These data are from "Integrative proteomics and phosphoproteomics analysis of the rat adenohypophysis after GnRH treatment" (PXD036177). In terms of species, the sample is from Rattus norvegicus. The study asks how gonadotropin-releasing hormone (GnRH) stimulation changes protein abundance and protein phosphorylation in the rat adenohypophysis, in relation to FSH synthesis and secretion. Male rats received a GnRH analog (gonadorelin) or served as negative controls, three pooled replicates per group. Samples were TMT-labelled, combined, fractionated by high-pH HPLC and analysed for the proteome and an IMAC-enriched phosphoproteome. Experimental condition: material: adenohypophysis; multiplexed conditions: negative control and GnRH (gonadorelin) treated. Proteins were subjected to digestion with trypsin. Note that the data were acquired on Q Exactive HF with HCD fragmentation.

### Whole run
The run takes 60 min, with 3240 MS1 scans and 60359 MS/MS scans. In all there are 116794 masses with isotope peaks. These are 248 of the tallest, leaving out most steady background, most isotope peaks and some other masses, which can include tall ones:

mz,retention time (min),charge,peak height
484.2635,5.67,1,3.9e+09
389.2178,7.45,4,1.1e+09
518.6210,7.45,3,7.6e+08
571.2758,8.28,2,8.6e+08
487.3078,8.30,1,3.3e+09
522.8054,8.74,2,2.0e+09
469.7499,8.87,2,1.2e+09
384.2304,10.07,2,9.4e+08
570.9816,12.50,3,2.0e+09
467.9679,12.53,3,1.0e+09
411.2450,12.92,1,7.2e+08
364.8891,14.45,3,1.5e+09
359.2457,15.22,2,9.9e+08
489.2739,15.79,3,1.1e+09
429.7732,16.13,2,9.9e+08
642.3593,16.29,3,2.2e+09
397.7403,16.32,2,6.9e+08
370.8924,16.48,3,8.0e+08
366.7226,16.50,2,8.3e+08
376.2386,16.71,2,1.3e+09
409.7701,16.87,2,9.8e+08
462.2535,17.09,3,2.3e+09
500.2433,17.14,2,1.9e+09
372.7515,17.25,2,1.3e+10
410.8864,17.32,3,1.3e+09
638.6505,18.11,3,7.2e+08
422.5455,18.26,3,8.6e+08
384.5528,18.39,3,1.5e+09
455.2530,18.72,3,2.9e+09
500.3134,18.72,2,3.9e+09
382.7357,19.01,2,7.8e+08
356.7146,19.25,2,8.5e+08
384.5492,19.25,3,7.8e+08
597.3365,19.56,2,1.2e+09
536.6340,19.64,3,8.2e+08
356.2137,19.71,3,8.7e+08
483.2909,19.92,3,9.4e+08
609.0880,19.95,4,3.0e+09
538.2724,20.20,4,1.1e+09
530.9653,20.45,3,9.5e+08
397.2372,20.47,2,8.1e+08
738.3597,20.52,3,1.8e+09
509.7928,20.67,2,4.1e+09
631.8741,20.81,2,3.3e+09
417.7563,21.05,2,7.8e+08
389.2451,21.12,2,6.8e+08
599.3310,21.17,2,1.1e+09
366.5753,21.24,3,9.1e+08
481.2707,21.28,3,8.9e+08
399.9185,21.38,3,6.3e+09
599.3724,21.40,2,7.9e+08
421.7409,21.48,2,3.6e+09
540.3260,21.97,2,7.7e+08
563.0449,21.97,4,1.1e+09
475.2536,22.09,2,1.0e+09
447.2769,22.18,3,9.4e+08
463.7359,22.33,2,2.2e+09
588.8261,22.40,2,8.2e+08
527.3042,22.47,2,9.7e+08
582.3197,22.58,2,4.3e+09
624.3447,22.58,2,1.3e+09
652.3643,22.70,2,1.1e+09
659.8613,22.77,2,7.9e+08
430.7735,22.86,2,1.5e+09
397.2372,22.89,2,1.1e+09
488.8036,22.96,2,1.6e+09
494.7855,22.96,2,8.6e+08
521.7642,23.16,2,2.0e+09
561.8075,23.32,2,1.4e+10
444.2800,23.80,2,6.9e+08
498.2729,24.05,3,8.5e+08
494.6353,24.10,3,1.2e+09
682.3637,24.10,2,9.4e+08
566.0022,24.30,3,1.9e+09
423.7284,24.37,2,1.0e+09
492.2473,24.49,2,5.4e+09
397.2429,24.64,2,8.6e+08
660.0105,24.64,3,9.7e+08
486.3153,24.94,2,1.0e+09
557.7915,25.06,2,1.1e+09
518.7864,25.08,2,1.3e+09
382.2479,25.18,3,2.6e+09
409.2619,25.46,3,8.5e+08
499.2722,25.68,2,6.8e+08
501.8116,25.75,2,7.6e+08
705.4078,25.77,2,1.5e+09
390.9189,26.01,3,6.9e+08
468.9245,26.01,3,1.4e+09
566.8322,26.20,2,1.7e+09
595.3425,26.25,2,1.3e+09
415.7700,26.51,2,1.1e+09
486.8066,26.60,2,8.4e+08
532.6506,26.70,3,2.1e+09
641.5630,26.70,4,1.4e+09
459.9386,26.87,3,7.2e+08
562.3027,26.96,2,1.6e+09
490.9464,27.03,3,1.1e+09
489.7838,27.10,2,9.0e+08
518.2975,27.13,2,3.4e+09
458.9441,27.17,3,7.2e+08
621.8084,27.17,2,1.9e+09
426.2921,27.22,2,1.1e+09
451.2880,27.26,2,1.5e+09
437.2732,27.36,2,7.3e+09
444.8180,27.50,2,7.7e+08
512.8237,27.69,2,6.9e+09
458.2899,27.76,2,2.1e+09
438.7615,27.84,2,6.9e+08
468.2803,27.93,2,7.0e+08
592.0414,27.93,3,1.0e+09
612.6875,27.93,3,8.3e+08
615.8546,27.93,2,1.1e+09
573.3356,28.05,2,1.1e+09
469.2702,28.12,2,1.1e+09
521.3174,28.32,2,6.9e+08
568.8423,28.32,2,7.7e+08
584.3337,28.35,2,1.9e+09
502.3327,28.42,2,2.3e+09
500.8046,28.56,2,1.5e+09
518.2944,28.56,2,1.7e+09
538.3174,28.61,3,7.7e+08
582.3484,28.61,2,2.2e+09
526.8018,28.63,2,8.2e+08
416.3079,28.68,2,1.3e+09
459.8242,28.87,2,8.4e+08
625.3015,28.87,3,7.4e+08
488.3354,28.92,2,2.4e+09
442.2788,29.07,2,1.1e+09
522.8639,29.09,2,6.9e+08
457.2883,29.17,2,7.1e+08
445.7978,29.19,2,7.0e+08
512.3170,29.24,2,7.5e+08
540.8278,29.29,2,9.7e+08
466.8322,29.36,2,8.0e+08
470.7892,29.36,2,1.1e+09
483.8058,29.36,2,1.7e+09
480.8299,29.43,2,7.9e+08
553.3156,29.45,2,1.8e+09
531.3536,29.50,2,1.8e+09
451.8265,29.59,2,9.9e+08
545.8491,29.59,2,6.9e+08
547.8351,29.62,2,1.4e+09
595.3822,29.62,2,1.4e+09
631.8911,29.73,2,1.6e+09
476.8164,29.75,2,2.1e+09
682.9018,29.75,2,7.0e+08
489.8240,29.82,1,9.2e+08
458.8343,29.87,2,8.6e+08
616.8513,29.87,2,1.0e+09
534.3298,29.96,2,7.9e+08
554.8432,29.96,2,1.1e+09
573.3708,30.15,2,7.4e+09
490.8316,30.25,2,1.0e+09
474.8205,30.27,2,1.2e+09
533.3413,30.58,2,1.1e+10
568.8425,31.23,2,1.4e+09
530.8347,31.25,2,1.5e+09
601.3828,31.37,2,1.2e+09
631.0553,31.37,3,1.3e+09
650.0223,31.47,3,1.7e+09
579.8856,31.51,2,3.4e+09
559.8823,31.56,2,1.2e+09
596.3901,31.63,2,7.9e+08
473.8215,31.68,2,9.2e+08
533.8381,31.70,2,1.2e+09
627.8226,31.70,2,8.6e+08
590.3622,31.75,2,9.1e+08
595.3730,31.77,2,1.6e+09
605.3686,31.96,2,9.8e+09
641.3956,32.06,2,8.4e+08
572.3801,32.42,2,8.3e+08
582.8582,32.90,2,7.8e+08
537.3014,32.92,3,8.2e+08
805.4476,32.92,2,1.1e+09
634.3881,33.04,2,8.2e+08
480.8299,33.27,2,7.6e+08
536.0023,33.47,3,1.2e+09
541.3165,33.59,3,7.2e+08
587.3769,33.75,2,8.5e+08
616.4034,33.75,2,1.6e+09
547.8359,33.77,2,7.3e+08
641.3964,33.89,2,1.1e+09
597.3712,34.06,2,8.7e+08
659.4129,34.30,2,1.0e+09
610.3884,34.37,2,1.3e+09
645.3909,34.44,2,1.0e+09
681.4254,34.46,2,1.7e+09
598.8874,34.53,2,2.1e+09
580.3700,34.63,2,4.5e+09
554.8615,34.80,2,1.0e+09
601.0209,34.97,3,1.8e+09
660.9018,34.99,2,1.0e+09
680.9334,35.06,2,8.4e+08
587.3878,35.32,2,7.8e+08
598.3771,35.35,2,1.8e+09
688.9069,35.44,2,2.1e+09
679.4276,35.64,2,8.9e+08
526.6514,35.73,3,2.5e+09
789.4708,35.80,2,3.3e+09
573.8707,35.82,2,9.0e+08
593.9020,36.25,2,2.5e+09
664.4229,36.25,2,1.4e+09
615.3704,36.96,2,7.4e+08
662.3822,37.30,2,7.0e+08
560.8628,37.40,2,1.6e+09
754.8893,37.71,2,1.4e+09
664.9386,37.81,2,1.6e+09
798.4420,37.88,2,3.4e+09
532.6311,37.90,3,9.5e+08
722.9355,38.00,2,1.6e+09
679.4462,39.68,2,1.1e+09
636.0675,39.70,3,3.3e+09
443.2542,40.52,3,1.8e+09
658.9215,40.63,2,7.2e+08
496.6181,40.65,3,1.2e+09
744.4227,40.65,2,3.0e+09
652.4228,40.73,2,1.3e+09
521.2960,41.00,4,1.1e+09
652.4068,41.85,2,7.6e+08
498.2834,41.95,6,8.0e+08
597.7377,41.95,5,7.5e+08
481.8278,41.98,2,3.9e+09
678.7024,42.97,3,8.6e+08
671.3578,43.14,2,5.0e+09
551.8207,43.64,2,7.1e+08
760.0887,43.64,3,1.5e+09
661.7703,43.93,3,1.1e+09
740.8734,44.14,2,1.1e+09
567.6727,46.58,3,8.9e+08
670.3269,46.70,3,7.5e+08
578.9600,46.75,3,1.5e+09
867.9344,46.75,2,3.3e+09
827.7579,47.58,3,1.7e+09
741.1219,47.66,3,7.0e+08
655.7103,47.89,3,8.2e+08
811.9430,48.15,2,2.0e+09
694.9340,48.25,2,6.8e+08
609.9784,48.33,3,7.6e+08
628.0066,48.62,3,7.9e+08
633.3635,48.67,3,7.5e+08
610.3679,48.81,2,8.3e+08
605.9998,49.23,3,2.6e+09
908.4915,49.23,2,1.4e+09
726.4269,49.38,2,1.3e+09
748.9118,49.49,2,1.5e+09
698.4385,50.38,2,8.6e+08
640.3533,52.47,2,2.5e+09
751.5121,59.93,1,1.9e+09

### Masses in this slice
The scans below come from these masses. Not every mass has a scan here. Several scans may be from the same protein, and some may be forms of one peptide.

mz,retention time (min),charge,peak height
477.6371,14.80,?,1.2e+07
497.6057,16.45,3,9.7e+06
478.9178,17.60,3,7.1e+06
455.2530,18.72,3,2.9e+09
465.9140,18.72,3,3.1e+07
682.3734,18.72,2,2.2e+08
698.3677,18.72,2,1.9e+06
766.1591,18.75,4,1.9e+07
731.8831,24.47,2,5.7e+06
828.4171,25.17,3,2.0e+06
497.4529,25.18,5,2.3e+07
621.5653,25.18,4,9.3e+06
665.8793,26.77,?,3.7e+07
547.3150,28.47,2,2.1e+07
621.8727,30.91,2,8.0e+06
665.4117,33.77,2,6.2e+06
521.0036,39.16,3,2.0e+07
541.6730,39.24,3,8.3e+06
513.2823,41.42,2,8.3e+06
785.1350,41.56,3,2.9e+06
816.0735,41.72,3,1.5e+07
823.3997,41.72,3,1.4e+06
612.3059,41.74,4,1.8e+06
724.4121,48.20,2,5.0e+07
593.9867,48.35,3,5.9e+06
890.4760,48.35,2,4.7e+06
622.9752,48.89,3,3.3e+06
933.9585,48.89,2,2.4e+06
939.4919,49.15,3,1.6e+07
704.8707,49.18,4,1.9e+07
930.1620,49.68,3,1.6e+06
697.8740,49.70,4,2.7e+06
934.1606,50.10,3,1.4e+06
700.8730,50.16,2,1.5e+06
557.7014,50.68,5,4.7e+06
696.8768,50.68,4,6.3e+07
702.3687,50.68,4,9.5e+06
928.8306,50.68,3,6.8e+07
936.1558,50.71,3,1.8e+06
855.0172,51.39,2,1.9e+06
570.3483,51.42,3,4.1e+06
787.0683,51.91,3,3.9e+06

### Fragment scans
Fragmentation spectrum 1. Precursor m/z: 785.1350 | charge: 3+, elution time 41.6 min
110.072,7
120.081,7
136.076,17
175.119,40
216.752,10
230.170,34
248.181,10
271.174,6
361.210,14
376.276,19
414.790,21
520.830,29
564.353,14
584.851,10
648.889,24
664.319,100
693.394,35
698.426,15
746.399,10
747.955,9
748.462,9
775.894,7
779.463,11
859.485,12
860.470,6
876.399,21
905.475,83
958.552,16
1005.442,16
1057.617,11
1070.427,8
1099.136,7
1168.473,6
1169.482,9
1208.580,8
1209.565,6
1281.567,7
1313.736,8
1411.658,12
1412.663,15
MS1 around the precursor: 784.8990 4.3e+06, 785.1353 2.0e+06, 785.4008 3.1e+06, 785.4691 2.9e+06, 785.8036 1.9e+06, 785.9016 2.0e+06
Best match: (+229.16)-K(+229.16)LQPDQQVVINC(+57.02)AIIR (99%)
Assigned peaks:
175.12 → y1 +R
746.40 → y6
859.49 → y7 +I
958.55 → y8 +V
1057.62 → y9 +V
1313.74 → y11 +QQ
414.79 → b3^2 +(+229.16)-K(+229.16)LQ
520.83 → b5^2 +PD
648.89 → b7^2 +QQ
698.43 → b8^2 +V
747.96 → b9^2 +V
271.17 → y2-17
779.46 → parent-17^3
230.17 → intact tag
748.46 → b9^2 iso1

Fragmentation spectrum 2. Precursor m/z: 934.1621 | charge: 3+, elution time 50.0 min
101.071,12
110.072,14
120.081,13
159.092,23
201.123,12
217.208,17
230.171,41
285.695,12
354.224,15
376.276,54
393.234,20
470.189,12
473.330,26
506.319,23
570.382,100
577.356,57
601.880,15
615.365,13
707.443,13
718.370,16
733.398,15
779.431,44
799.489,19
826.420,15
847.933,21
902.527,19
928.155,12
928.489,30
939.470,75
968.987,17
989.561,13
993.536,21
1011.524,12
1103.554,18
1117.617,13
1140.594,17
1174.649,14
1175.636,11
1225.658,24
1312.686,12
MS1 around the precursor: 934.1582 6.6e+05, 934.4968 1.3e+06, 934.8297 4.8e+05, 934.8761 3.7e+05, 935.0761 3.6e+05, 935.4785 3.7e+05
Best match: (+229.16)-YIAW(+15.99)PLQGWQATFGGGDHPPK(+229.16) (90%)
Assigned peaks:
376.28 → y1 +K(+229.16)
473.33 → y2 +P
570.38 → y3 +P
285.70 → y3^2
707.44 → y4 +H
354.22 → y4^2
993.54 → y8
1140.59 → y9 +F
1312.69 → y11 +AT
1011.52 → y17^2
393.23 → b1 +(+229.16)-Y
506.32 → b2 +I
577.36 → b3 +A
779.43 → b4 +W(+15.99)
989.56 → b6 +PL
1117.62 → b7 +Q
1174.65 → b8 +G
1103.55 → y18-18^2
928.16 → parent-18^3
928.49 → parent-17^3
101.07 → imm(Q)
110.07 → imm(H)
120.08 → imm(F)
159.09 → imm(W)
230.17 → intact tag

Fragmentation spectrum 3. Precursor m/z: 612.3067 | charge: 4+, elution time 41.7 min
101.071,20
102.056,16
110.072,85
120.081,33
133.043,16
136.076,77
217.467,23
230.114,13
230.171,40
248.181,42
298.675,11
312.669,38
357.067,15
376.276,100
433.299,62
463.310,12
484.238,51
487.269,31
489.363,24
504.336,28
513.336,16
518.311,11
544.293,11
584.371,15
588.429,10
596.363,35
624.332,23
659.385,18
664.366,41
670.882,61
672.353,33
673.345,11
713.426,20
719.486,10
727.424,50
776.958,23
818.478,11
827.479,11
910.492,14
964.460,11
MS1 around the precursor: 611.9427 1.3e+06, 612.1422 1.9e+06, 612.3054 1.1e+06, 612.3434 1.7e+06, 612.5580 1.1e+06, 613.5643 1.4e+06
Best match: (+229.16)-ADQQYEC(+57.02)VAEIGEGAYGK(+229.16) (90%)
Assigned peaks:
376.28 → y1 +K(+229.16)
433.30 → y2 +G
596.36 → y3 +Y
910.49 → y7
544.29 → b3 +(+229.16)-ADQ
672.35 → b4 +Q
964.46 → b6 +YE
101.07 → imm(Q)
102.06 → imm(E)
133.04 → imm(C(cam))
136.08 → imm(Y)
230.17 → intact tag

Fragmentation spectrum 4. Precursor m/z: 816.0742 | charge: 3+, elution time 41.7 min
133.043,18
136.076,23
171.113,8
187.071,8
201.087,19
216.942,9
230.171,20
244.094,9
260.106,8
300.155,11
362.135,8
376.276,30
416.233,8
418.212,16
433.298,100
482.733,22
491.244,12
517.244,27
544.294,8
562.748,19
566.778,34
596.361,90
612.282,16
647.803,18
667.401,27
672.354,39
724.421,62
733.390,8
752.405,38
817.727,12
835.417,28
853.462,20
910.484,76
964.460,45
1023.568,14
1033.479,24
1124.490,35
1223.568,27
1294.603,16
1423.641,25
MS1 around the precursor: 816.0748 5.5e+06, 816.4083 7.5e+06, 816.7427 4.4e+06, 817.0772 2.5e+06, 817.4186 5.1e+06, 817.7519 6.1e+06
Same neutral mass as scan 3, in a different charge state and at about the same time. The peaks in common include that scan's b3, b4, b6, y1, y2, y3 and y7.
Best match: (+229.16)-ADQQYEC(+57.02)VAEIGEGAYGK(+229.16) (99%)
Assigned peaks:
376.28 → y1 +K(+229.16)
433.30 → y2 +G
596.36 → y3 +Y
667.40 → y4 +A
724.42 → y5 +G
853.46 → y6 +E
910.48 → y7 +G
1023.57 → y8 +I
416.23 → b2 +(+229.16)-AD
544.29 → b3 +Q
672.35 → b4 +Q
835.42 → b5 +Y
964.46 → b6 +E
1124.49 → b7 +C(+57.02)
1223.57 → b8 +V
1294.60 → b9 +A
1423.64 → b10 +E
171.11 → VA internal
187.07 → GE internal
201.09 → AE internal
244.09 → DQ internal
260.11 → C(+57.02)V internal
300.16 → VAE internal
133.04 → imm(C(cam))
136.08 → imm(Y)
230.17 → intact tag

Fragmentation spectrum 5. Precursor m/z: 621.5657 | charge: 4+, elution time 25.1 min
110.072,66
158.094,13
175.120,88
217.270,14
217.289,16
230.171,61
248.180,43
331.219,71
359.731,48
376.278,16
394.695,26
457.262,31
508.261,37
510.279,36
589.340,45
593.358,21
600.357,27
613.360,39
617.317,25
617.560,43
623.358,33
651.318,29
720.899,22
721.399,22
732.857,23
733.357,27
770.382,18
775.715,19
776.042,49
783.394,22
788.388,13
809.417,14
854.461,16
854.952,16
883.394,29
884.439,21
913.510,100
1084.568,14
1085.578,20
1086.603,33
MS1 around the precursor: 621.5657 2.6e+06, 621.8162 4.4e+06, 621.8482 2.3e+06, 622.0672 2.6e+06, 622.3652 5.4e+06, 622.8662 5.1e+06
Best match: (+229.16)-YEEHLYERDEGDK(+229.16)WR (90%)
Assigned peaks:
175.12 → y1 +R
359.73 → y3^2 +K(+229.16)W
510.28 → y6^2 +EGD
651.32 → b3 +(+229.16)-YEE
788.39 → b4 +H
394.70 → b4^2
732.86 → b9^2
883.39 → b12^2 +EGD
770.38 → b14^3 +K(+229.16)W
158.09 → y1-17
783.39 → y10-17^2
617.32 → parent-17^4
110.07 → imm(H)
230.17 → intact tag
733.36 → b9^2 iso1

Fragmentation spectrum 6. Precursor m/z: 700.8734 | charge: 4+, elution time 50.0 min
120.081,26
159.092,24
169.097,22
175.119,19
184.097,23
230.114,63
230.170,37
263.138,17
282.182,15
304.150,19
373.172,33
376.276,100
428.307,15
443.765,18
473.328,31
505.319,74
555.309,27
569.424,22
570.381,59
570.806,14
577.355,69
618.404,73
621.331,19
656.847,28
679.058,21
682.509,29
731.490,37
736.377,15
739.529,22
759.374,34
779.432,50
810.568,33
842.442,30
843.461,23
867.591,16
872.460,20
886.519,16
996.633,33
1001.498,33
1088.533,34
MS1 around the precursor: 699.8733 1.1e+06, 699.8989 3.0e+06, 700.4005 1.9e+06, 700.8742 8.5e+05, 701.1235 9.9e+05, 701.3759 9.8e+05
Best match: (+229.16)-YIAW(+15.99)PLQGWQATFGGGDHPPK(+229.16) (40%)
Assigned peaks:
376.28 → y1 +K(+229.16)
473.33 → y2 +P
570.38 → y3 +P
570.81 → y9^2
621.33 → y10^2 +T
656.85 → y11^2 +A
577.36 → b3 +(+229.16)-YIA
779.43 → b4 +W(+15.99)
120.08 → imm(F)
159.09 → imm(W)
230.17 → intact tag

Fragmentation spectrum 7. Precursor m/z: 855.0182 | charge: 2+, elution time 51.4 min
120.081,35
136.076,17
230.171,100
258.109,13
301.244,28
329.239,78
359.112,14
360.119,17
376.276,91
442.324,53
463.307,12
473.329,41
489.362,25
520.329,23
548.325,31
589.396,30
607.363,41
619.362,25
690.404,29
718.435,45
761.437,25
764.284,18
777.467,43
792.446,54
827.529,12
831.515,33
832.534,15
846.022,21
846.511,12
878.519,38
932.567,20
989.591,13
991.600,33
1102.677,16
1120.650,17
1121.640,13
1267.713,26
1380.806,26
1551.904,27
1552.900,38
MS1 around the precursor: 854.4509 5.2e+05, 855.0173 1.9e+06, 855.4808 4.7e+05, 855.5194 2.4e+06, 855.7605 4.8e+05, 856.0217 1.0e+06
Best match: (+229.16)-VLFELTGLSGSK(+229.16) (99%)
Assigned peaks:
376.28 → y1 +K(+229.16)
463.31 → y2 +S
520.33 → y3 +G
607.36 → y4 +S
777.47 → y6 +GL
878.52 → y7 +T
991.60 → y8 +L
1120.65 → y9 +E
1267.71 → y10 +F
1380.81 → y11 +L
329.24 → b1 +(+229.16)-V
442.32 → b2 +L
589.40 → b3 +F
718.44 → b4 +E
831.52 → b5 +L
932.57 → b6 +T
989.59 → b7 +G
1102.68 → b8 +L
301.24 → a1
846.02 → parent-18^2
846.51 → parent-17^2
120.08 → imm(F)
230.17 → intact tag

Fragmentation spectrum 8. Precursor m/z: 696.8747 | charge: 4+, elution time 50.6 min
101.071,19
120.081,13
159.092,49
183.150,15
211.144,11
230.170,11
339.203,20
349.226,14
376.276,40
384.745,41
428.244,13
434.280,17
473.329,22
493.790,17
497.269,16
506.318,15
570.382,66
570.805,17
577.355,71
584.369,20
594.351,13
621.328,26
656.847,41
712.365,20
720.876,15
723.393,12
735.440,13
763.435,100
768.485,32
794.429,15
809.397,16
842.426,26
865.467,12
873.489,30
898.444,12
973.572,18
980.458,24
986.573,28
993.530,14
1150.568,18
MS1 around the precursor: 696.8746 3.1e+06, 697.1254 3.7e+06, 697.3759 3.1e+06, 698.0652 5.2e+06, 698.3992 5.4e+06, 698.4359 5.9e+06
Relative to scan 2, this peptide measures about 15.99 Da lighter. Recurring here: that scan's b2, b3, y1, y2, y3 and y8. Shifted by that mass: that scan's b4 to 763.44, b6 to 973.57.
Best match: (+229.16)-YIAWPLQGWQATFGGGDHPPK(+229.16) (99%)
Assigned peaks:
376.28 → y1 +K(+229.16)
473.33 → y2 +P
570.38 → y3 +P
993.53 → y8
497.27 → y8^2
570.81 → y9^2 +F
621.33 → y10^2 +T
656.85 → y11^2 +A
720.88 → y12^2 +Q
842.43 → y14^2 +GW
506.32 → b2 +(+229.16)-YI
577.36 → b3 +A
763.44 → b4 +W
973.57 → b6 +PL
712.37 → y12-17^2
735.44 → a4
183.15 → PL-28 internal
211.14 → PL internal
339.20 → PLQ internal
101.07 → imm(Q)
120.08 → imm(F)
159.09 → imm(W)
230.17 → intact tag

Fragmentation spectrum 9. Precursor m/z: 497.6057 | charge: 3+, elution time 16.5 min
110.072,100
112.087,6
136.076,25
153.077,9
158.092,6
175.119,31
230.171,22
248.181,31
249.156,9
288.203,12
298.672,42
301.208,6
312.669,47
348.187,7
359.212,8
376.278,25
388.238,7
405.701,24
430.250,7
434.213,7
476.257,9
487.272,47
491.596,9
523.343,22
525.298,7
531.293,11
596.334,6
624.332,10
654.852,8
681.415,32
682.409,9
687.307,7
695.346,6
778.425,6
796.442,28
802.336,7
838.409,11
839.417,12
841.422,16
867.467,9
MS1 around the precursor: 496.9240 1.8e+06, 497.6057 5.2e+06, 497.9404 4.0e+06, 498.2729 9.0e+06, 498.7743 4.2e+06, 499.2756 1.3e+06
Best match: (+229.16)-EQHAN(+0.98)GTFK(+229.16) (99%)
Assigned peaks:
376.28 → y1 +K(+229.16)
523.34 → y2 +F
681.42 → y4 +GT
796.44 → y5 +N(+0.98)
359.21 → b1 +(+229.16)-E
487.27 → b2 +Q
624.33 → b3 +H
312.67 → b3^2
348.19 → b4^2 +A
405.70 → b5^2 +N(+0.98)
434.21 → b6^2 +G
778.43 → y5-18
596.33 → a3
110.07 → imm(H)
230.17 → intact tag

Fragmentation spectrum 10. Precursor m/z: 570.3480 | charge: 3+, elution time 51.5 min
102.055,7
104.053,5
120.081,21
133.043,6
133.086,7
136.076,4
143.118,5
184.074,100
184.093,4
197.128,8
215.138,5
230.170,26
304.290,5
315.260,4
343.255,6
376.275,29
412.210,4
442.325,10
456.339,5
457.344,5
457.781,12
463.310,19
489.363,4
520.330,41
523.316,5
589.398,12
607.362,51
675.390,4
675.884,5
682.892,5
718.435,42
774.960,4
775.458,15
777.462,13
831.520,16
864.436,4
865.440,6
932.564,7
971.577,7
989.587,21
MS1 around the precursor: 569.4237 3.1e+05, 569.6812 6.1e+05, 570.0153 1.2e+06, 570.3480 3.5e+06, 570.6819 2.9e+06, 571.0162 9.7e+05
The same neutral mass as scan 7, at another charge and at about the same time. Recurring here: scan 7's b5, b6, b7, y1, y2, y3, y4 and y6.
Best match: (+229.16)-VLFELTGLSGSK(+229.16) (99%)
Assigned peaks:
376.28 → y1 +K(+229.16)
463.31 → y2 +S
520.33 → y3 +G
607.36 → y4 +S
777.46 → y6 +GL
442.33 → b2 +(+229.16)-VL
589.40 → b3 +F
718.44 → b4 +E
831.52 → b5 +L
932.56 → b6 +T
989.59 → b7 +G
971.58 → b7-18
197.13 → LT-18 internal
215.14 → LT internal
102.06 → imm(E)
120.08 → imm(F)
230.17 → intact tag

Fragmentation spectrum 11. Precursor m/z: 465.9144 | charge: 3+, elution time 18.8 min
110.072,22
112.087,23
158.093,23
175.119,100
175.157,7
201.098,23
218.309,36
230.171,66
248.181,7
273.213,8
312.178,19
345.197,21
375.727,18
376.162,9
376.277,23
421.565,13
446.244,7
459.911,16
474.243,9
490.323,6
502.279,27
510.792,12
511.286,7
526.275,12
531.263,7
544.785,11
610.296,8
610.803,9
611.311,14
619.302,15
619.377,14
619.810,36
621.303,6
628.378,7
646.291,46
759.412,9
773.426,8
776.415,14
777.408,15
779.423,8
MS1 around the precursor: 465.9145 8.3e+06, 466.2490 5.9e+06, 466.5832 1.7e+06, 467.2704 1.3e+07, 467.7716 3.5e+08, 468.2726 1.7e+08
Best match: (+229.16)-DEGDK(+229.16)W(+31.99)R (90%)
Assigned peaks:
175.12 → y1 +R
375.73 → y3^2 +K(+229.16)W(+31.99)
526.28 → y6^2 +EGD
345.20 → b1 +(+229.16)-D
474.24 → b2 +E
531.26 → b3 +G
646.29 → b4 +D
502.28 → b5^2 +K(+229.16)
611.31 → b6^2 +W(+31.99)
158.09 → y1-17
376.16 → y2-17
446.24 → a2
459.91 → parent-18^3
112.09 → imm(R-17)
230.17 → intact tag

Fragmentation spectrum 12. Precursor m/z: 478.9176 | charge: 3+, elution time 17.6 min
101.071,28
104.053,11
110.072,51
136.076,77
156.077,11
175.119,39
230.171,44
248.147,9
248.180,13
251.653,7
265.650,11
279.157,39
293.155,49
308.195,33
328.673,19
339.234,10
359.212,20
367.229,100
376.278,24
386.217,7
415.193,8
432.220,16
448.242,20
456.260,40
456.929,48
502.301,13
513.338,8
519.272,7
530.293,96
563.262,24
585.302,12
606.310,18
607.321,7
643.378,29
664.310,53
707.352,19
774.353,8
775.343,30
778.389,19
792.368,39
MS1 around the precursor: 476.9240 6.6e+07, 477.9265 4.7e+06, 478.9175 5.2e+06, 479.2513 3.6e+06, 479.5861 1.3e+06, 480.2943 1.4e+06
Best match: (+229.16)-HYIQTMQER (99%)
Assigned peaks:
175.12 → y1 +R
432.22 → y3 +QE
563.26 → y4 +M
664.31 → y5 +T
792.37 → y6 +Q
367.23 → b1 +(+229.16)-H
530.29 → b2 +Y
265.65 → b2^2
643.38 → b3 +I
386.22 → b4^2 +Q
415.19 → y3-17
774.35 → y6-18
775.34 → y6-17
339.23 → a1
502.30 → a2
101.07 → imm(Q)
104.05 → imm(M)
110.07 → imm(H)
136.08 → imm(Y)
230.17 → intact tag

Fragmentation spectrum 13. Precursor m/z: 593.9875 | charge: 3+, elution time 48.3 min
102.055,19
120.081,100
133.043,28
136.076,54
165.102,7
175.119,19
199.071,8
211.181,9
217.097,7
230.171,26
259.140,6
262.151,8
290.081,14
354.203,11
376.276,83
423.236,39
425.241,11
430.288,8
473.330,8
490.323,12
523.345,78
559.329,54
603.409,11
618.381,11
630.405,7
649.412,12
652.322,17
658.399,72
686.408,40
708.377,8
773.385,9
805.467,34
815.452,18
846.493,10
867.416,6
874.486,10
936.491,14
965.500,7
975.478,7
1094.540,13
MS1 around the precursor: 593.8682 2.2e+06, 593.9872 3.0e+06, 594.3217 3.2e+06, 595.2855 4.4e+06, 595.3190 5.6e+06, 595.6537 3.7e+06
Best match: (+229.16)-TVEVFC(+57.02)EYFK(+229.16) (99%)
Assigned peaks:
376.28 → y1 +K(+229.16)
523.35 → y2 +F
686.41 → y3 +Y
815.45 → y4 +E
975.48 → y5 +C(+57.02)
430.29 → b2 +(+229.16)-TV
559.33 → b3 +E
658.40 → b4 +V
805.47 → b5 +F
965.50 → b6 +C(+57.02)
1094.54 → b7 +E
630.41 → a4
290.08 → C(+57.02)E internal
102.06 → imm(E)
120.08 → imm(F)
133.04 → imm(C(cam))
136.08 → imm(Y)
230.17 → intact tag

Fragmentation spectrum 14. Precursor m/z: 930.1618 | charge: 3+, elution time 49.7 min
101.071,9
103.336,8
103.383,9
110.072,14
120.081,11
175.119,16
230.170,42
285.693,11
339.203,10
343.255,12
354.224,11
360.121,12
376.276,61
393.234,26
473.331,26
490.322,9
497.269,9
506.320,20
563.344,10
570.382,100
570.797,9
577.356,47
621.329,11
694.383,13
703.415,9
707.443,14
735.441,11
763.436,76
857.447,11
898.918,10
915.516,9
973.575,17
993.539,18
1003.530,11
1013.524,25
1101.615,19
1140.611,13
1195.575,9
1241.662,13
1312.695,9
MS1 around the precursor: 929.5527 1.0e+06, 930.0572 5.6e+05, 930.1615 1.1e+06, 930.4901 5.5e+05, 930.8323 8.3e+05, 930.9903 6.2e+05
Against scan 8, the neutral mass is about 3.99 Da heavier. Shared peaks include that scan's b6, y1, y2, y3, y8, y8^2, y9^2 and y10^2.
Best match: (+229.16)-YIAWPLQGW(+3.99)QATFGGGDHPPK(+229.16) (85%)
Assigned peaks:
376.28 → y1 +K(+229.16)
473.33 → y2 +P
570.38 → y3 +P
285.69 → y3^2
707.44 → y4 +H
354.22 → y4^2
993.54 → y8
497.27 → y8^2
1140.61 → y9 +F
570.80 → y9^2
1241.66 → y10 +T
621.33 → y10^2
1312.70 → y11 +A
1013.52 → y17^2
393.23 → b1 +(+229.16)-Y
506.32 → b2 +I
577.36 → b3 +A
763.44 → b4 +W
973.58 → b6 +PL
735.44 → a4
339.20 → PLQ internal
101.07 → imm(Q)
110.07 → imm(H)
120.08 → imm(F)
230.17 → intact tag

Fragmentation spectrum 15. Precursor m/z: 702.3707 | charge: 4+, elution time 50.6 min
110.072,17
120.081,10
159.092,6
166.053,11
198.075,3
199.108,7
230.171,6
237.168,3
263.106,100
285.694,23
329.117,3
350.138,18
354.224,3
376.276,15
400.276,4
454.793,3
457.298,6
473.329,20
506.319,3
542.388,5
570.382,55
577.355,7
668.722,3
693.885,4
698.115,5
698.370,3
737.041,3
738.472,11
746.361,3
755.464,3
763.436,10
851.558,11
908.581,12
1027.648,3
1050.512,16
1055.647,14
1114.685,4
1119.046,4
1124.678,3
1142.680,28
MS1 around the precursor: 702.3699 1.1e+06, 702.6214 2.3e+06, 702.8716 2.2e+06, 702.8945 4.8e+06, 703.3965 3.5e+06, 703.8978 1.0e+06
Best match: (+229.16)-YIAWPLQGWQATFGGGDHPPK(+229.16) with a sodium ion in place of a proton (+21.982 Da) (unlocalised) (40%)
Assigned peaks:
376.28 → y1 +K(+229.16)
473.33 → y2 +P
237.17 → y2^2
570.38 → y3 +P
285.69 → y3^2
354.22 → y4^2 +H
506.32 → b2 +(+229.16)-YI
577.36 → b3 +A
763.44 → b4 +W
1119.05 → b18^2
698.12 → parent-17^4
110.07 → imm(H)
120.08 → imm(F)
159.09 → imm(W)
230.17 → intact tag
698.37 → parent-17^4 iso1

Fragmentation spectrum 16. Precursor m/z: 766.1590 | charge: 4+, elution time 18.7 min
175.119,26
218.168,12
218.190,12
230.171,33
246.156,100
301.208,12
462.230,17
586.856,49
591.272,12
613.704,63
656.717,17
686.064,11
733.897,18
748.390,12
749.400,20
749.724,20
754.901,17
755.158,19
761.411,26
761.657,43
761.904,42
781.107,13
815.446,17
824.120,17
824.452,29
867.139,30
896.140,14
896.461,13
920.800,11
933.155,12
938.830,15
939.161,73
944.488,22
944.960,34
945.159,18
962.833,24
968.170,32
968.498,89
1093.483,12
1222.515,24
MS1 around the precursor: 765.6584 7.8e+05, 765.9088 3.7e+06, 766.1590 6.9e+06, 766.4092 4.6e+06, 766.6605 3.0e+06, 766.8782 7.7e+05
Best match: (+229.16)-ATQVGEK(+229.16)PPK(+229.16)DESASQEESEAR via the M+1 peak (99%)
Assigned peaks:
175.12 → y1 +R
246.16 → y2 +A
462.23 → y4 +SE
591.27 → y5 +E
1093.48 → y10
1222.52 → y11 +E
944.96 → y15^2
749.40 → y16^3 +K(+229.16)
920.80 → y21^3
301.21 → b1 +(+229.16)-A
815.45 → b6
586.86 → b7^2 +K(+229.16)
613.70 → b11^3
656.72 → b12^3 +E
781.11 → b16^3
824.12 → b17^3 +E
867.14 → b18^3 +E
896.14 → b19^3 +S
939.16 → b20^3 +E
962.83 → b21^3 +A
761.41 → parent-18^4
761.66 → parent-17^4
230.17 → intact tag
761.90 → parent-17^4 iso1
824.45 → b17^3 iso1

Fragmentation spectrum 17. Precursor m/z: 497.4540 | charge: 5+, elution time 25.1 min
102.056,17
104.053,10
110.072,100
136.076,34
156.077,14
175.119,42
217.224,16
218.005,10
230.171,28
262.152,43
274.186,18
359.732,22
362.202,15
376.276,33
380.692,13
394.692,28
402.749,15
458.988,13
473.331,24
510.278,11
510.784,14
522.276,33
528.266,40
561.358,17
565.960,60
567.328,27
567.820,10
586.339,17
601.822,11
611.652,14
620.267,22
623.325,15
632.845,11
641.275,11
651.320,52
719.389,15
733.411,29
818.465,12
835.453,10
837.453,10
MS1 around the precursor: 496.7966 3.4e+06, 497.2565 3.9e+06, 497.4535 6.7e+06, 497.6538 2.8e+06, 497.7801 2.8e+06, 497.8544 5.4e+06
The same neutral mass as scan 5, at another charge and at about the same time. The peaks in common include that scan's b3, b4^2, y1, y3^2 and y6^2.
Best match: (+229.16)-YEEHLYERDEGDK(+229.16)WR (99%)
Assigned peaks:
175.12 → y1 +R
359.73 → y3^2 +K(+229.16)W
510.28 → y6^2 +EGD
528.27 → y10^3
565.96 → y11^3 +L
611.65 → y12^3 +H
522.28 → b2 +(+229.16)-YE
651.32 → b3 +E
394.69 → b4^2 +H
623.33 → a3
102.06 → imm(E)
110.07 → imm(H)
136.08 → imm(Y)
230.17 → intact tag
510.78 → y6^2 iso1

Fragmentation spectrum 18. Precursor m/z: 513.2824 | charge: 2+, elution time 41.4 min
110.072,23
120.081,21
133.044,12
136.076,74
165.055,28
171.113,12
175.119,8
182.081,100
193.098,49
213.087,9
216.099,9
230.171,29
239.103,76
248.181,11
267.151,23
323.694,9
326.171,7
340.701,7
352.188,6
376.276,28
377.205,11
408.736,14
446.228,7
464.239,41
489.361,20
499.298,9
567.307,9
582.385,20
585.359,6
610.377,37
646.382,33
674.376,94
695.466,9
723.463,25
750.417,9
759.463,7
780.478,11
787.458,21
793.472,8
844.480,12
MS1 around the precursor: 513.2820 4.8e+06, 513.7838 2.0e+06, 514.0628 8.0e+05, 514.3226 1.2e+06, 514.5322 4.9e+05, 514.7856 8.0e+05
Best match: (+229.16)-M(+15.99)SPILGY (99%)
Assigned peaks:
182.08 → y1 +Y
239.10 → y2 +G
352.19 → y3 +L
377.21 → b1 +(+229.16)-M(+15.99)
464.24 → b2 +S
674.38 → b4 +PI
787.46 → b5 +L
844.48 → b6 +G
446.23 → b2-18
610.38 → b4-64
723.46 → b5-64
780.48 → b6-64
646.38 → a4
759.46 → a5
171.11 → LG internal
136.08 → imm(Y)
230.17 → intact tag

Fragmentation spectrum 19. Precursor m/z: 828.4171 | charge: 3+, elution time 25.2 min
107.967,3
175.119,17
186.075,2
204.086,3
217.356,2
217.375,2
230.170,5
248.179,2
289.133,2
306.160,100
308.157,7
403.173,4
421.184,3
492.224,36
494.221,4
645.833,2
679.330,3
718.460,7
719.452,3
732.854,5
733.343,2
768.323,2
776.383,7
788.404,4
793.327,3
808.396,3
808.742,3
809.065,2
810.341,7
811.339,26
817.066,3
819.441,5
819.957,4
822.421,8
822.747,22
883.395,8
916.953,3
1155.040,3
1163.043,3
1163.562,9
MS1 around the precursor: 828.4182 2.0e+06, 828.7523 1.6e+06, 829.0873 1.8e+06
The same neutral mass as scan 5, in a different charge state and at about the same time. The peaks in common include scan 5's b9^2, b12^2 and y1.
Best match: (+229.16)-YEEHLYERDEGDK(+229.16)WR (90%)
Assigned peaks:
175.12 → y1 +R
718.46 → y3 +K(+229.16)W
645.83 → y8^2
916.95 → y12^2
732.85 → b9^2
883.40 → b12^2 +EGD
822.42 → parent-18^3
822.75 → parent-17^3
230.17 → intact tag

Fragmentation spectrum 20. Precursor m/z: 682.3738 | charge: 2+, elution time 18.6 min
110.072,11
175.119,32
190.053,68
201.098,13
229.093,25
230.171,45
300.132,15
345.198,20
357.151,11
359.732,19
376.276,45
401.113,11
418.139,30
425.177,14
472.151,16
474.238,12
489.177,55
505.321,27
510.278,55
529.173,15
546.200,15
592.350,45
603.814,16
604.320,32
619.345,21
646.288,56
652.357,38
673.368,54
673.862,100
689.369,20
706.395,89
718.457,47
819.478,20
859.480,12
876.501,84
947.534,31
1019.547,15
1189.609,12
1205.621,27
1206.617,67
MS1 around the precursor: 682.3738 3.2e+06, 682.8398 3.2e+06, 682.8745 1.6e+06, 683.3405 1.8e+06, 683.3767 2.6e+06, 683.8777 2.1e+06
Compared with scan 11, this peptide measures about 31.99 Da lighter. The peaks in common include that scan's b1, b2, b4 and y1. Moved by the same mass, divided by the ion's charge: scan 11's y6^2 to 510.28.
Best match: (+229.16)-DEGDK(+229.16)WR (85%)
Assigned peaks:
175.12 → y1 +R
718.46 → y3 +K(+229.16)W
1019.55 → y6 +EGD
510.28 → y6^2
345.20 → b1 +(+229.16)-D
474.24 → b2 +E
646.29 → b4 +GD
673.37 → parent-18^2
673.86 → parent-17^2
230.17 → intact tag

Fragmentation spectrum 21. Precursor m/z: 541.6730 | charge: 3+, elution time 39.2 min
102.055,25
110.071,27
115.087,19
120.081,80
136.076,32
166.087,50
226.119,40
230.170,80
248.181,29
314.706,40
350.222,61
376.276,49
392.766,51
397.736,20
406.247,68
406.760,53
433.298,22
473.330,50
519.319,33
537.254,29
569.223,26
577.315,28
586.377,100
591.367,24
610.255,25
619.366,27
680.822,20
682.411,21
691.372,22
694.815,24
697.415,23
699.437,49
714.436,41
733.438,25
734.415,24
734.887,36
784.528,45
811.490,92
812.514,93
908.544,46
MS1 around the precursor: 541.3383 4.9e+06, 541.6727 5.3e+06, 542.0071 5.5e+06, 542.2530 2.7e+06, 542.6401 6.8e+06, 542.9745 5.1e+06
Best match: (+229.16)-RIEAIPQID(-18.01)K(+229.16) (90%)
Assigned peaks:
376.28 → y1 +K(+229.16)
586.38 → y3 +ID(-18.01)
714.44 → y4 +Q
811.49 → y5 +P
406.25 → y5^2
619.37 → y9^2
314.71 → b3^2 +(+229.16)-RIE
699.44 → b4 +A
350.22 → b4^2
812.51 → b5 +I
406.76 → b5^2
519.32 → b7^2 +PQ
697.42 → y4-17
397.74 → y5-17^2
682.41 → b4-17
784.53 → a5
226.12 → PQ internal
102.06 → imm(E)
230.17 → intact tag

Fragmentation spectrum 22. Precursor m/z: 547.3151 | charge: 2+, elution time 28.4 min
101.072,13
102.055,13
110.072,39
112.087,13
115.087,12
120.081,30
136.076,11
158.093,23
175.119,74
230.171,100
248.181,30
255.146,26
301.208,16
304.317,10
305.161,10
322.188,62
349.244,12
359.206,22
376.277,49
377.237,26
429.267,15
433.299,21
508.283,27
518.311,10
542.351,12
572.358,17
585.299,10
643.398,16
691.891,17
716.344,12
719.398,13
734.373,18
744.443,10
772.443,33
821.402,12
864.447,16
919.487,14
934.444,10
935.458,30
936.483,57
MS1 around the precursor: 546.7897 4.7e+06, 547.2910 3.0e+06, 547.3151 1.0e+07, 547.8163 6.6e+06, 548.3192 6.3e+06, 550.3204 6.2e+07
Best match: (+229.16)-AQLTEFR (99%)
Assigned peaks:
175.12 → y1 +R
322.19 → y2 +F
301.21 → b1 +(+229.16)-A
429.27 → b2 +Q
542.35 → b3 +L
643.40 → b4 +T
772.44 → b5 +E
158.09 → y1-17
305.16 → y2-17
744.44 → a5
101.07 → imm(Q)
102.06 → imm(E)
112.09 → imm(R-17)
120.08 → imm(F)
230.17 → intact tag
Another precursor seems to contribute: (+229.16)-FMPESPR, 2+, precursor 546.79. Ions: y3 359.21, b2 508.28, y5 585.30, y6 716.34, b4 734.37

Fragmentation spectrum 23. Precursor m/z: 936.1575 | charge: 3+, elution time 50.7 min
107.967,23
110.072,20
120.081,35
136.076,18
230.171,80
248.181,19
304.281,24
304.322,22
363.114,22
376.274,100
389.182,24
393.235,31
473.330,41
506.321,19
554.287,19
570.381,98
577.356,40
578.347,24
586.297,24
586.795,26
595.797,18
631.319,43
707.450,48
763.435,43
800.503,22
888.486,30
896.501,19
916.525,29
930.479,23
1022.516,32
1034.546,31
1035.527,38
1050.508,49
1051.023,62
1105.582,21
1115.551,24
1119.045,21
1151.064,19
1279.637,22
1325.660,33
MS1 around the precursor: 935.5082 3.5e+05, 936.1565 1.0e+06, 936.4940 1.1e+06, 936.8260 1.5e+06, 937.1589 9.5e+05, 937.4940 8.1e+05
Best match: (+229.16)-YIAWPLQGWQATFGGGDHPPK(+229.16) plus a sodium ion in place of a proton (+21.982 Da), site not determined (40%)
Assigned peaks:
376.27 → y1 +K(+229.16)
473.33 → y2 +P
570.38 → y3 +P
707.45 → y4 +H
1022.52 → y17^2
1115.55 → y18^2 +W
1151.06 → y19^2 +A
393.24 → b1 +(+229.16)-Y
506.32 → b2 +I
577.36 → b3 +A
763.44 → b4 +W
1119.05 → b18^2
930.48 → parent-17^3
110.07 → imm(H)
120.08 → imm(F)
136.08 → imm(Y)
230.17 → intact tag

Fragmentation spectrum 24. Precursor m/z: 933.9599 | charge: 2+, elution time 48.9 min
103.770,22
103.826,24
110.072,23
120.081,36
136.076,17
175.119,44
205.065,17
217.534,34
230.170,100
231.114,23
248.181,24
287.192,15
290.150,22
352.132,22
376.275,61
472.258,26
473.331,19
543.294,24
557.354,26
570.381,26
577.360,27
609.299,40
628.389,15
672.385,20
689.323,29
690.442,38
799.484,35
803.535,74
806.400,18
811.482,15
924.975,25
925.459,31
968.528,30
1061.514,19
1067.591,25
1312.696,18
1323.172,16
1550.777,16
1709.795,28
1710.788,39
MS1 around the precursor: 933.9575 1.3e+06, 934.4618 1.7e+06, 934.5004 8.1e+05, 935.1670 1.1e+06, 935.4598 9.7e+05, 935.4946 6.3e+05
Best match: (+229.16)-GTGGGLMEEMNAMLAR (90%)
Assigned peaks:
175.12 → y1 +R
806.40 → y7
287.19 → b1 +(+229.16)-G
672.39 → b6
1061.51 → b9 +MEE
230.17 → intact tag

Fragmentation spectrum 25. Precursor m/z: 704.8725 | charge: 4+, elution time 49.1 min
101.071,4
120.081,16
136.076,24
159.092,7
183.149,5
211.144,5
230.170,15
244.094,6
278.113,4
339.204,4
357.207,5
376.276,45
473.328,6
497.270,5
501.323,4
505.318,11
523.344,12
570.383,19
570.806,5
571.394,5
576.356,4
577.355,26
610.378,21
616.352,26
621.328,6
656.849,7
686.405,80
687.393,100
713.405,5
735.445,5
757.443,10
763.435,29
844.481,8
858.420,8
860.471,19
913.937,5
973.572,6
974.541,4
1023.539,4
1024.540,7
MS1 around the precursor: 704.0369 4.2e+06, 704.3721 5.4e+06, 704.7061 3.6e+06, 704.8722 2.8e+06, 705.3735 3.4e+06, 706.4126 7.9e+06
Relative to scan 8, the neutral mass is about 31.99 Da heavier. The peaks in common include scan 8's b6, y1, y2, y3, y8^2, y9^2, y10^2 and y11^2. Shifted by that mass, divided by the ion's charge: that scan's y14^2 to 858.42.
Best match: (+229.16)-YIAWPLQGW(+31.99)QATFGGGDHPPK(+229.16) (85%)
Assigned peaks:
376.28 → y1 +K(+229.16)
473.33 → y2 +P
570.38 → y3 +P
497.27 → y8^2
570.81 → y9^2 +F
621.33 → y10^2 +T
656.85 → y11^2 +A
858.42 → y14^2 +GW(+31.99)Q
577.36 → b3 +(+229.16)-YIA
763.44 → b4 +W
973.57 → b6 +PL
913.94 → y15-17^2
735.45 → a4
339.20 → PLQ internal
101.07 → imm(Q)
120.08 → imm(F)
136.08 → imm(Y)
159.09 → imm(W)
230.17 → intact tag

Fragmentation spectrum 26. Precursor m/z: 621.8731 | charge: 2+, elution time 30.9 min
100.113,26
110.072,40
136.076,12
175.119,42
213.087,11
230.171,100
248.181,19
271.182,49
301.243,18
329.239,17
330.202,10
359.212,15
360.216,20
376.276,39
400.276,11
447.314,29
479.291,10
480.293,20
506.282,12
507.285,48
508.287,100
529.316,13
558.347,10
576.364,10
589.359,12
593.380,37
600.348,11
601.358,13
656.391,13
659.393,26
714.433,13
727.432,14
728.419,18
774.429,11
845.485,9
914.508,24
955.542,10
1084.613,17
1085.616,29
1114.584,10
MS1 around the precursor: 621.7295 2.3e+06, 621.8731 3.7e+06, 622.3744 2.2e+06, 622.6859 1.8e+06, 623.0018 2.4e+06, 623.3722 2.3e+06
Best match: (+229.16)-VAEAQLGGLR (99%)
Assigned peaks:
175.12 → y1 +R
714.43 → y7
914.51 → y9 +AE
329.24 → b1 +(+229.16)-V
400.28 → b2 +A
529.32 → b3 +E
728.42 → b5 +AQ
955.54 → b8 +LGG
301.24 → a1
230.17 → intact tag

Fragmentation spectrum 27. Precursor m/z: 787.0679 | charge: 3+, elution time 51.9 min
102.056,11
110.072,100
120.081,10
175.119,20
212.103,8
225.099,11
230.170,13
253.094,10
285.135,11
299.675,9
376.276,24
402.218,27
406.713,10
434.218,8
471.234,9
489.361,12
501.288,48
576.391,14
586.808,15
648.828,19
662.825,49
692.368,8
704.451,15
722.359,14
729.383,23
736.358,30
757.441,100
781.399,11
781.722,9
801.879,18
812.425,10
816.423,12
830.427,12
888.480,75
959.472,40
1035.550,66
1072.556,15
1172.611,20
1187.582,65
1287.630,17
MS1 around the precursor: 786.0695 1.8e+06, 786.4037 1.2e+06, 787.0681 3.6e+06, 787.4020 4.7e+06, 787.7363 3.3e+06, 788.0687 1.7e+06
Best match: (+229.16)-GDVPMTEIDHFMPLLMQR (99%)
Assigned peaks:
175.12 → y1 +R
434.22 → y3 +MQ
757.44 → y6 +PLL
888.48 → y7 +M
1035.55 → y8 +F
1172.61 → y9 +H
586.81 → y9^2
1287.63 → y10 +D
402.22 → b2 +(+229.16)-GD
501.29 → b3 +V
729.38 → b5 +PM
830.43 → b6 +T
959.47 → b7 +E
1072.56 → b8 +I
1187.58 → b9 +D
662.83 → b10^2 +H
736.36 → b11^2 +F
801.88 → b12^2 +M
812.43 → b6-18
225.10 → DH-28 internal
253.09 → DH internal
285.14 → HF internal
102.06 → imm(E)
110.07 → imm(H)
120.08 → imm(F)
230.17 → intact tag

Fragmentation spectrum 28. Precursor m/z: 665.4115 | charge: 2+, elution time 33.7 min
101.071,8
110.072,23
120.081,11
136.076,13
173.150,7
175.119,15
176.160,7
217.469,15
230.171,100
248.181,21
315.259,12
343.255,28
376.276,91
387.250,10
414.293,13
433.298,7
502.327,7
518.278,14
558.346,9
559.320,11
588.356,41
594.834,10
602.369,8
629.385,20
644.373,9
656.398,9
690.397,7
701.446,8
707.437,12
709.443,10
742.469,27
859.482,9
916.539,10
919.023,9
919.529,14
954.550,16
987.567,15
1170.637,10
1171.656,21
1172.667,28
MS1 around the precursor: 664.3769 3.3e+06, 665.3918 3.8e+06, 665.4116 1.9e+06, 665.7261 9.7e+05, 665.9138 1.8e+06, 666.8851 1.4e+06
Best match: (+229.16)-LAGSALPDK(+229.16) (99%)
Assigned peaks:
376.28 → y1 +K(+229.16)
588.36 → y3 +PD
701.45 → y4 +L
916.54 → y7 +GSA
987.57 → y8 +A
343.26 → b1 +(+229.16)-L
414.29 → b2 +A
558.35 → b4 +GS
629.39 → b5 +A
742.47 → b6 +L
954.55 → b8 +PD
315.26 → a1
230.17 → intact tag

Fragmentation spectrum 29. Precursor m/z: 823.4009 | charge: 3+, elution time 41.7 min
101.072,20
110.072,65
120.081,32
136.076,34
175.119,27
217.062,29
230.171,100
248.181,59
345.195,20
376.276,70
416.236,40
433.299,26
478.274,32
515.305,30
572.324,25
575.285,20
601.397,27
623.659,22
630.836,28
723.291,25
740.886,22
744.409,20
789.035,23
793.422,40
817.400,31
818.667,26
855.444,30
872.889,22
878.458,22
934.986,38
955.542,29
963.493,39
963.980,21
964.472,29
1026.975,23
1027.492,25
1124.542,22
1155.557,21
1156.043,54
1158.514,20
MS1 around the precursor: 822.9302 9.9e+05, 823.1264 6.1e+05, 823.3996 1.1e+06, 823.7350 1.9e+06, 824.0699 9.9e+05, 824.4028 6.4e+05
Best match: (+229.16)-ADQQYEC(+57.02)VAEIGEGAYGK(+229.16) with a sodium ion in place of a proton (+21.982 Da); the site is not settled (20%) or (+229.16)-MSISSYRTDISM(+15.99)GDFRNSR (10%)
Different peptides fit this precursor.
Assigned peaks for the first candidate:
376.28 → y1 +K(+229.16)
433.30 → y2 +G
817.40 → y13^2
1026.98 → y16^2 +QQY
416.24 → b2 +(+229.16)-AD
964.47 → b6
101.07 → imm(Q)
136.08 → imm(Y)
230.17 → intact tag

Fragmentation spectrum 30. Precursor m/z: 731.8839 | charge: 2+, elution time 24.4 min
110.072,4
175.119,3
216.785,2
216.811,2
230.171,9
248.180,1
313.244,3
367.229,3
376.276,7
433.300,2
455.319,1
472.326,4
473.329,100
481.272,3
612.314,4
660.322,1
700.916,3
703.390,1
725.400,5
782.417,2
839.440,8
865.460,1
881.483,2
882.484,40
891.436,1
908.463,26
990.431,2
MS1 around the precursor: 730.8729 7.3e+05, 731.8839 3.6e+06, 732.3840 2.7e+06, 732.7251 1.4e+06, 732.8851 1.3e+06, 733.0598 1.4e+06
Best match: (+229.16)-HNMLGGC(+47.98)PK(+229.16) (90%)
Assigned peaks:
376.28 → y1 +K(+229.16)
473.33 → y2 +P
367.23 → b1 +(+229.16)-H
481.27 → b2 +N
612.31 → b3 +M
725.40 → b4 +L
782.42 → b5 +G
839.44 → b6 +G
990.43 → b7 +C(+47.98)
455.32 → y2-18
110.07 → imm(H)
230.17 → intact tag

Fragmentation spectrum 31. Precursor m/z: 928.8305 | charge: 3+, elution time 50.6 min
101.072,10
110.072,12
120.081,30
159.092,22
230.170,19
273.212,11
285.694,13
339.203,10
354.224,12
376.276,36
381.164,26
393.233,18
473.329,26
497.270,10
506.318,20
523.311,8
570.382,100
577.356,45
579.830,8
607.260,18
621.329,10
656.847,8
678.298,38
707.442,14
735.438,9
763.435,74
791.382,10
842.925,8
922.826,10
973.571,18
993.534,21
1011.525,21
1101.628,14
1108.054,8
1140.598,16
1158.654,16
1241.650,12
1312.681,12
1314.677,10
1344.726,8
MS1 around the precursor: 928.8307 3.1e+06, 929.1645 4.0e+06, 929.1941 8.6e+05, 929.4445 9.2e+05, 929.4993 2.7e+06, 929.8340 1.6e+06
Same neutral mass as scan 8, in a different charge state and at about the same time. Recurring here: that scan's b6, y1, y2, y3, y8, y8^2, y10^2 and y11^2.
Best match: (+229.16)-YIAWPLQGWQATFGGGDHPPK(+229.16) (99%)
Assigned peaks:
376.28 → y1 +K(+229.16)
473.33 → y2 +P
570.38 → y3 +P
285.69 → y3^2
707.44 → y4 +H
354.22 → y4^2
993.53 → y8
497.27 → y8^2
1140.60 → y9 +F
1241.65 → y10 +T
621.33 → y10^2
1312.68 → y11 +A
656.85 → y11^2
1011.53 → y17^2
393.23 → b1 +(+229.16)-Y
506.32 → b2 +I
577.36 → b3 +A
763.44 → b4 +W
973.57 → b6 +PL
1101.63 → b7 +Q
1158.65 → b8 +G
1344.73 → b9 +W
1108.05 → b18^2
735.44 → a4
922.83 → parent-18^3
339.20 → PLQ internal
101.07 → imm(Q)
110.07 → imm(H)
120.08 → imm(F)
159.09 → imm(W)
230.17 → intact tag

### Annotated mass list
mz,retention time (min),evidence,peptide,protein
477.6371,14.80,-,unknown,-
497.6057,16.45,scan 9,(+229.16)-EQHAN(+0.98)GTFK(+229.16),Arhgef12
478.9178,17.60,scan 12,(+229.16)-HYIQTMQER,Arhgef12
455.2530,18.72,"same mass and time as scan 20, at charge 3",(+229.16)-DEGDK(+229.16)WR,Glutathione S-transferase class-mu 26 kDa isozyme (P08515)
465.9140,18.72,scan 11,(+229.16)-DEGDK(+229.16)W(+31.99)R,Glutathione S-transferase class-mu 26 kDa isozyme (P08515)
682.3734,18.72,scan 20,(+229.16)-DEGDK(+229.16)WR,Glutathione S-transferase class-mu 26 kDa isozyme (P08515)
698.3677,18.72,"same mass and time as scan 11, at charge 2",(+229.16)-DEGDK(+229.16)W(+31.99)R,Glutathione S-transferase class-mu 26 kDa isozyme (P08515)
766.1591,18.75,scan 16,(+229.16)-ATQVGEK(+229.16)PPK(+229.16)DESASQEESEAR via the M+1 peak,Vasp
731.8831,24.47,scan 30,(+229.16)-HNMLGGC(+47.98)PK(+229.16),Glutathione S-transferase class-mu 26 kDa isozyme (P08515)
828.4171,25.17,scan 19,(+229.16)-YEEHLYERDEGDK(+229.16)WR,Glutathione S-transferase class-mu 26 kDa isozyme (P08515)
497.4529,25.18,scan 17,(+229.16)-YEEHLYERDEGDK(+229.16)WR,Glutathione S-transferase class-mu 26 kDa isozyme (P08515)
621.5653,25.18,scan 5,(+229.16)-YEEHLYERDEGDK(+229.16)WR,Glutathione S-transferase class-mu 26 kDa isozyme (P08515)
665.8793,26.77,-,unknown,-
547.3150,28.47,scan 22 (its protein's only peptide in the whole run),(+229.16)-AQLTEFR,Orc2 (rests on one peptide)
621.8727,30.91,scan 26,(+229.16)-VAEAQLGGLR,Crocc
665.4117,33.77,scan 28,(+229.16)-LAGSALPDK(+229.16),Arhgef12
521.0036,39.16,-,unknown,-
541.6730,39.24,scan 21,(+229.16)-RIEAIPQID(-18.01)K(+229.16),Glutathione S-transferase class-mu 26 kDa isozyme (P08515)
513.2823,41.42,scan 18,(+229.16)-M(+15.99)SPILGY,Glutathione S-transferase class-mu 26 kDa isozyme (P08515)
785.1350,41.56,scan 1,(+229.16)-K(+229.16)LQPDQQVVINC(+57.02)AIIR,Vasp
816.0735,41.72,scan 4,(+229.16)-ADQQYEC(+57.02)VAEIGEGAYGK(+229.16),Cdk6
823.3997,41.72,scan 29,(+229.16)-ADQQYEC(+57.02)VAEIGEGAYGK(+229.16) with a sodium ion in place of a proton (+21.982 Da) (unlocalised) (only a guess),"Cdk6, if the peptide is right"
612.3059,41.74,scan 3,(+229.16)-ADQQYEC(+57.02)VAEIGEGAYGK(+229.16),Cdk6
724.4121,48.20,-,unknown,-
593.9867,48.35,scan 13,(+229.16)-TVEVFC(+57.02)EYFK(+229.16),Ap1m2
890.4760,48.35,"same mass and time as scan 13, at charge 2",(+229.16)-TVEVFC(+57.02)EYFK(+229.16),Ap1m2
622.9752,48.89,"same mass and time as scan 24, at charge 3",(+229.16)-GTGGGLMEEMNAMLAR,Vasp
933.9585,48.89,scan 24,(+229.16)-GTGGGLMEEMNAMLAR,Vasp
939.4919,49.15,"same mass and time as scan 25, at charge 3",(+229.16)-YIAWPLQGW(+31.99)QATFGGGDHPPK(+229.16),Glutathione S-transferase class-mu 26 kDa isozyme (P08515)
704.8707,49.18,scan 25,(+229.16)-YIAWPLQGW(+31.99)QATFGGGDHPPK(+229.16),Glutathione S-transferase class-mu 26 kDa isozyme (P08515)
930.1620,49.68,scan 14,(+229.16)-YIAWPLQGW(+3.99)QATFGGGDHPPK(+229.16),Glutathione S-transferase class-mu 26 kDa isozyme (P08515)
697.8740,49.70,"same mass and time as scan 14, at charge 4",(+229.16)-YIAWPLQGW(+3.99)QATFGGGDHPPK(+229.16),Glutathione S-transferase class-mu 26 kDa isozyme (P08515)
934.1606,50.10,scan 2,(+229.16)-YIAW(+15.99)PLQGWQATFGGGDHPPK(+229.16),Glutathione S-transferase class-mu 26 kDa isozyme (P08515)
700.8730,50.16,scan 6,(+229.16)-YIAW(+15.99)PLQGWQATFGGGDHPPK(+229.16) (only a guess),"Glutathione S-transferase class-mu 26 kDa isozyme (P08515), if the peptide is right"
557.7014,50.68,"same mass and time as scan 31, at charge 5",(+229.16)-YIAWPLQGWQATFGGGDHPPK(+229.16),Glutathione S-transferase class-mu 26 kDa isozyme (P08515)
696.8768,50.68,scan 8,(+229.16)-YIAWPLQGWQATFGGGDHPPK(+229.16),Glutathione S-transferase class-mu 26 kDa isozyme (P08515)
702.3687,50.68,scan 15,(+229.16)-YIAWPLQGWQATFGGGDHPPK(+229.16) with a sodium ion in place of a proton (+21.982 Da); the site is not settled (only a guess),"Glutathione S-transferase class-mu 26 kDa isozyme (P08515), if the peptide is right"
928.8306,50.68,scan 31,(+229.16)-YIAWPLQGWQATFGGGDHPPK(+229.16),Glutathione S-transferase class-mu 26 kDa isozyme (P08515)
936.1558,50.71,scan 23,(+229.16)-YIAWPLQGWQATFGGGDHPPK(+229.16) + a sodium ion in place of a proton (+21.982 Da) (site open) (only a guess),"Glutathione S-transferase class-mu 26 kDa isozyme (P08515), if the peptide is right"
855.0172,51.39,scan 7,(+229.16)-VLFELTGLSGSK(+229.16),a variant or close relative of Ap1m2
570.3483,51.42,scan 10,(+229.16)-VLFELTGLSGSK(+229.16),a variant or close relative of Ap1m2
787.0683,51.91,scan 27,(+229.16)-GDVPMTEIDHFMPLLMQR,Ap1m2

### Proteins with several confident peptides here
- Scans 1, 16 and 24: 3 peptides of Vasodilator-stimulated phosphoprotein (Vasp, F7EWC1). These scans cover residues 128-143, 329-344 and 348-369 of its 451 residues.
- Scans 2, 5, 8, 11, 14, 17, 18, 19, 20, 21, 25, 30 and 31: 6 peptides of Glutathione S-transferase class-mu 26 kDa isozyme (P08515, Schistosoma japonicum). These scans cover residues 1-7, 28-42, 79-87, 182-191 and 198-218 of its 218 residues. Scans 6, 15 and 23 may belong here too.
- Scans 7, 10, 13 and 27: 3 peptides of AP-1 complex subunit mu-2 (Ap1m2, D3ZRP6) or of its close relatives.
- Scans 9, 12 and 28: 3 peptides of Rho guanine nucleotide exchange factor 12 (Arhgef12, Q5BMA6). These scans cover residues 463-471, 1220-1228 and 1533-1541 of its 1546 residues.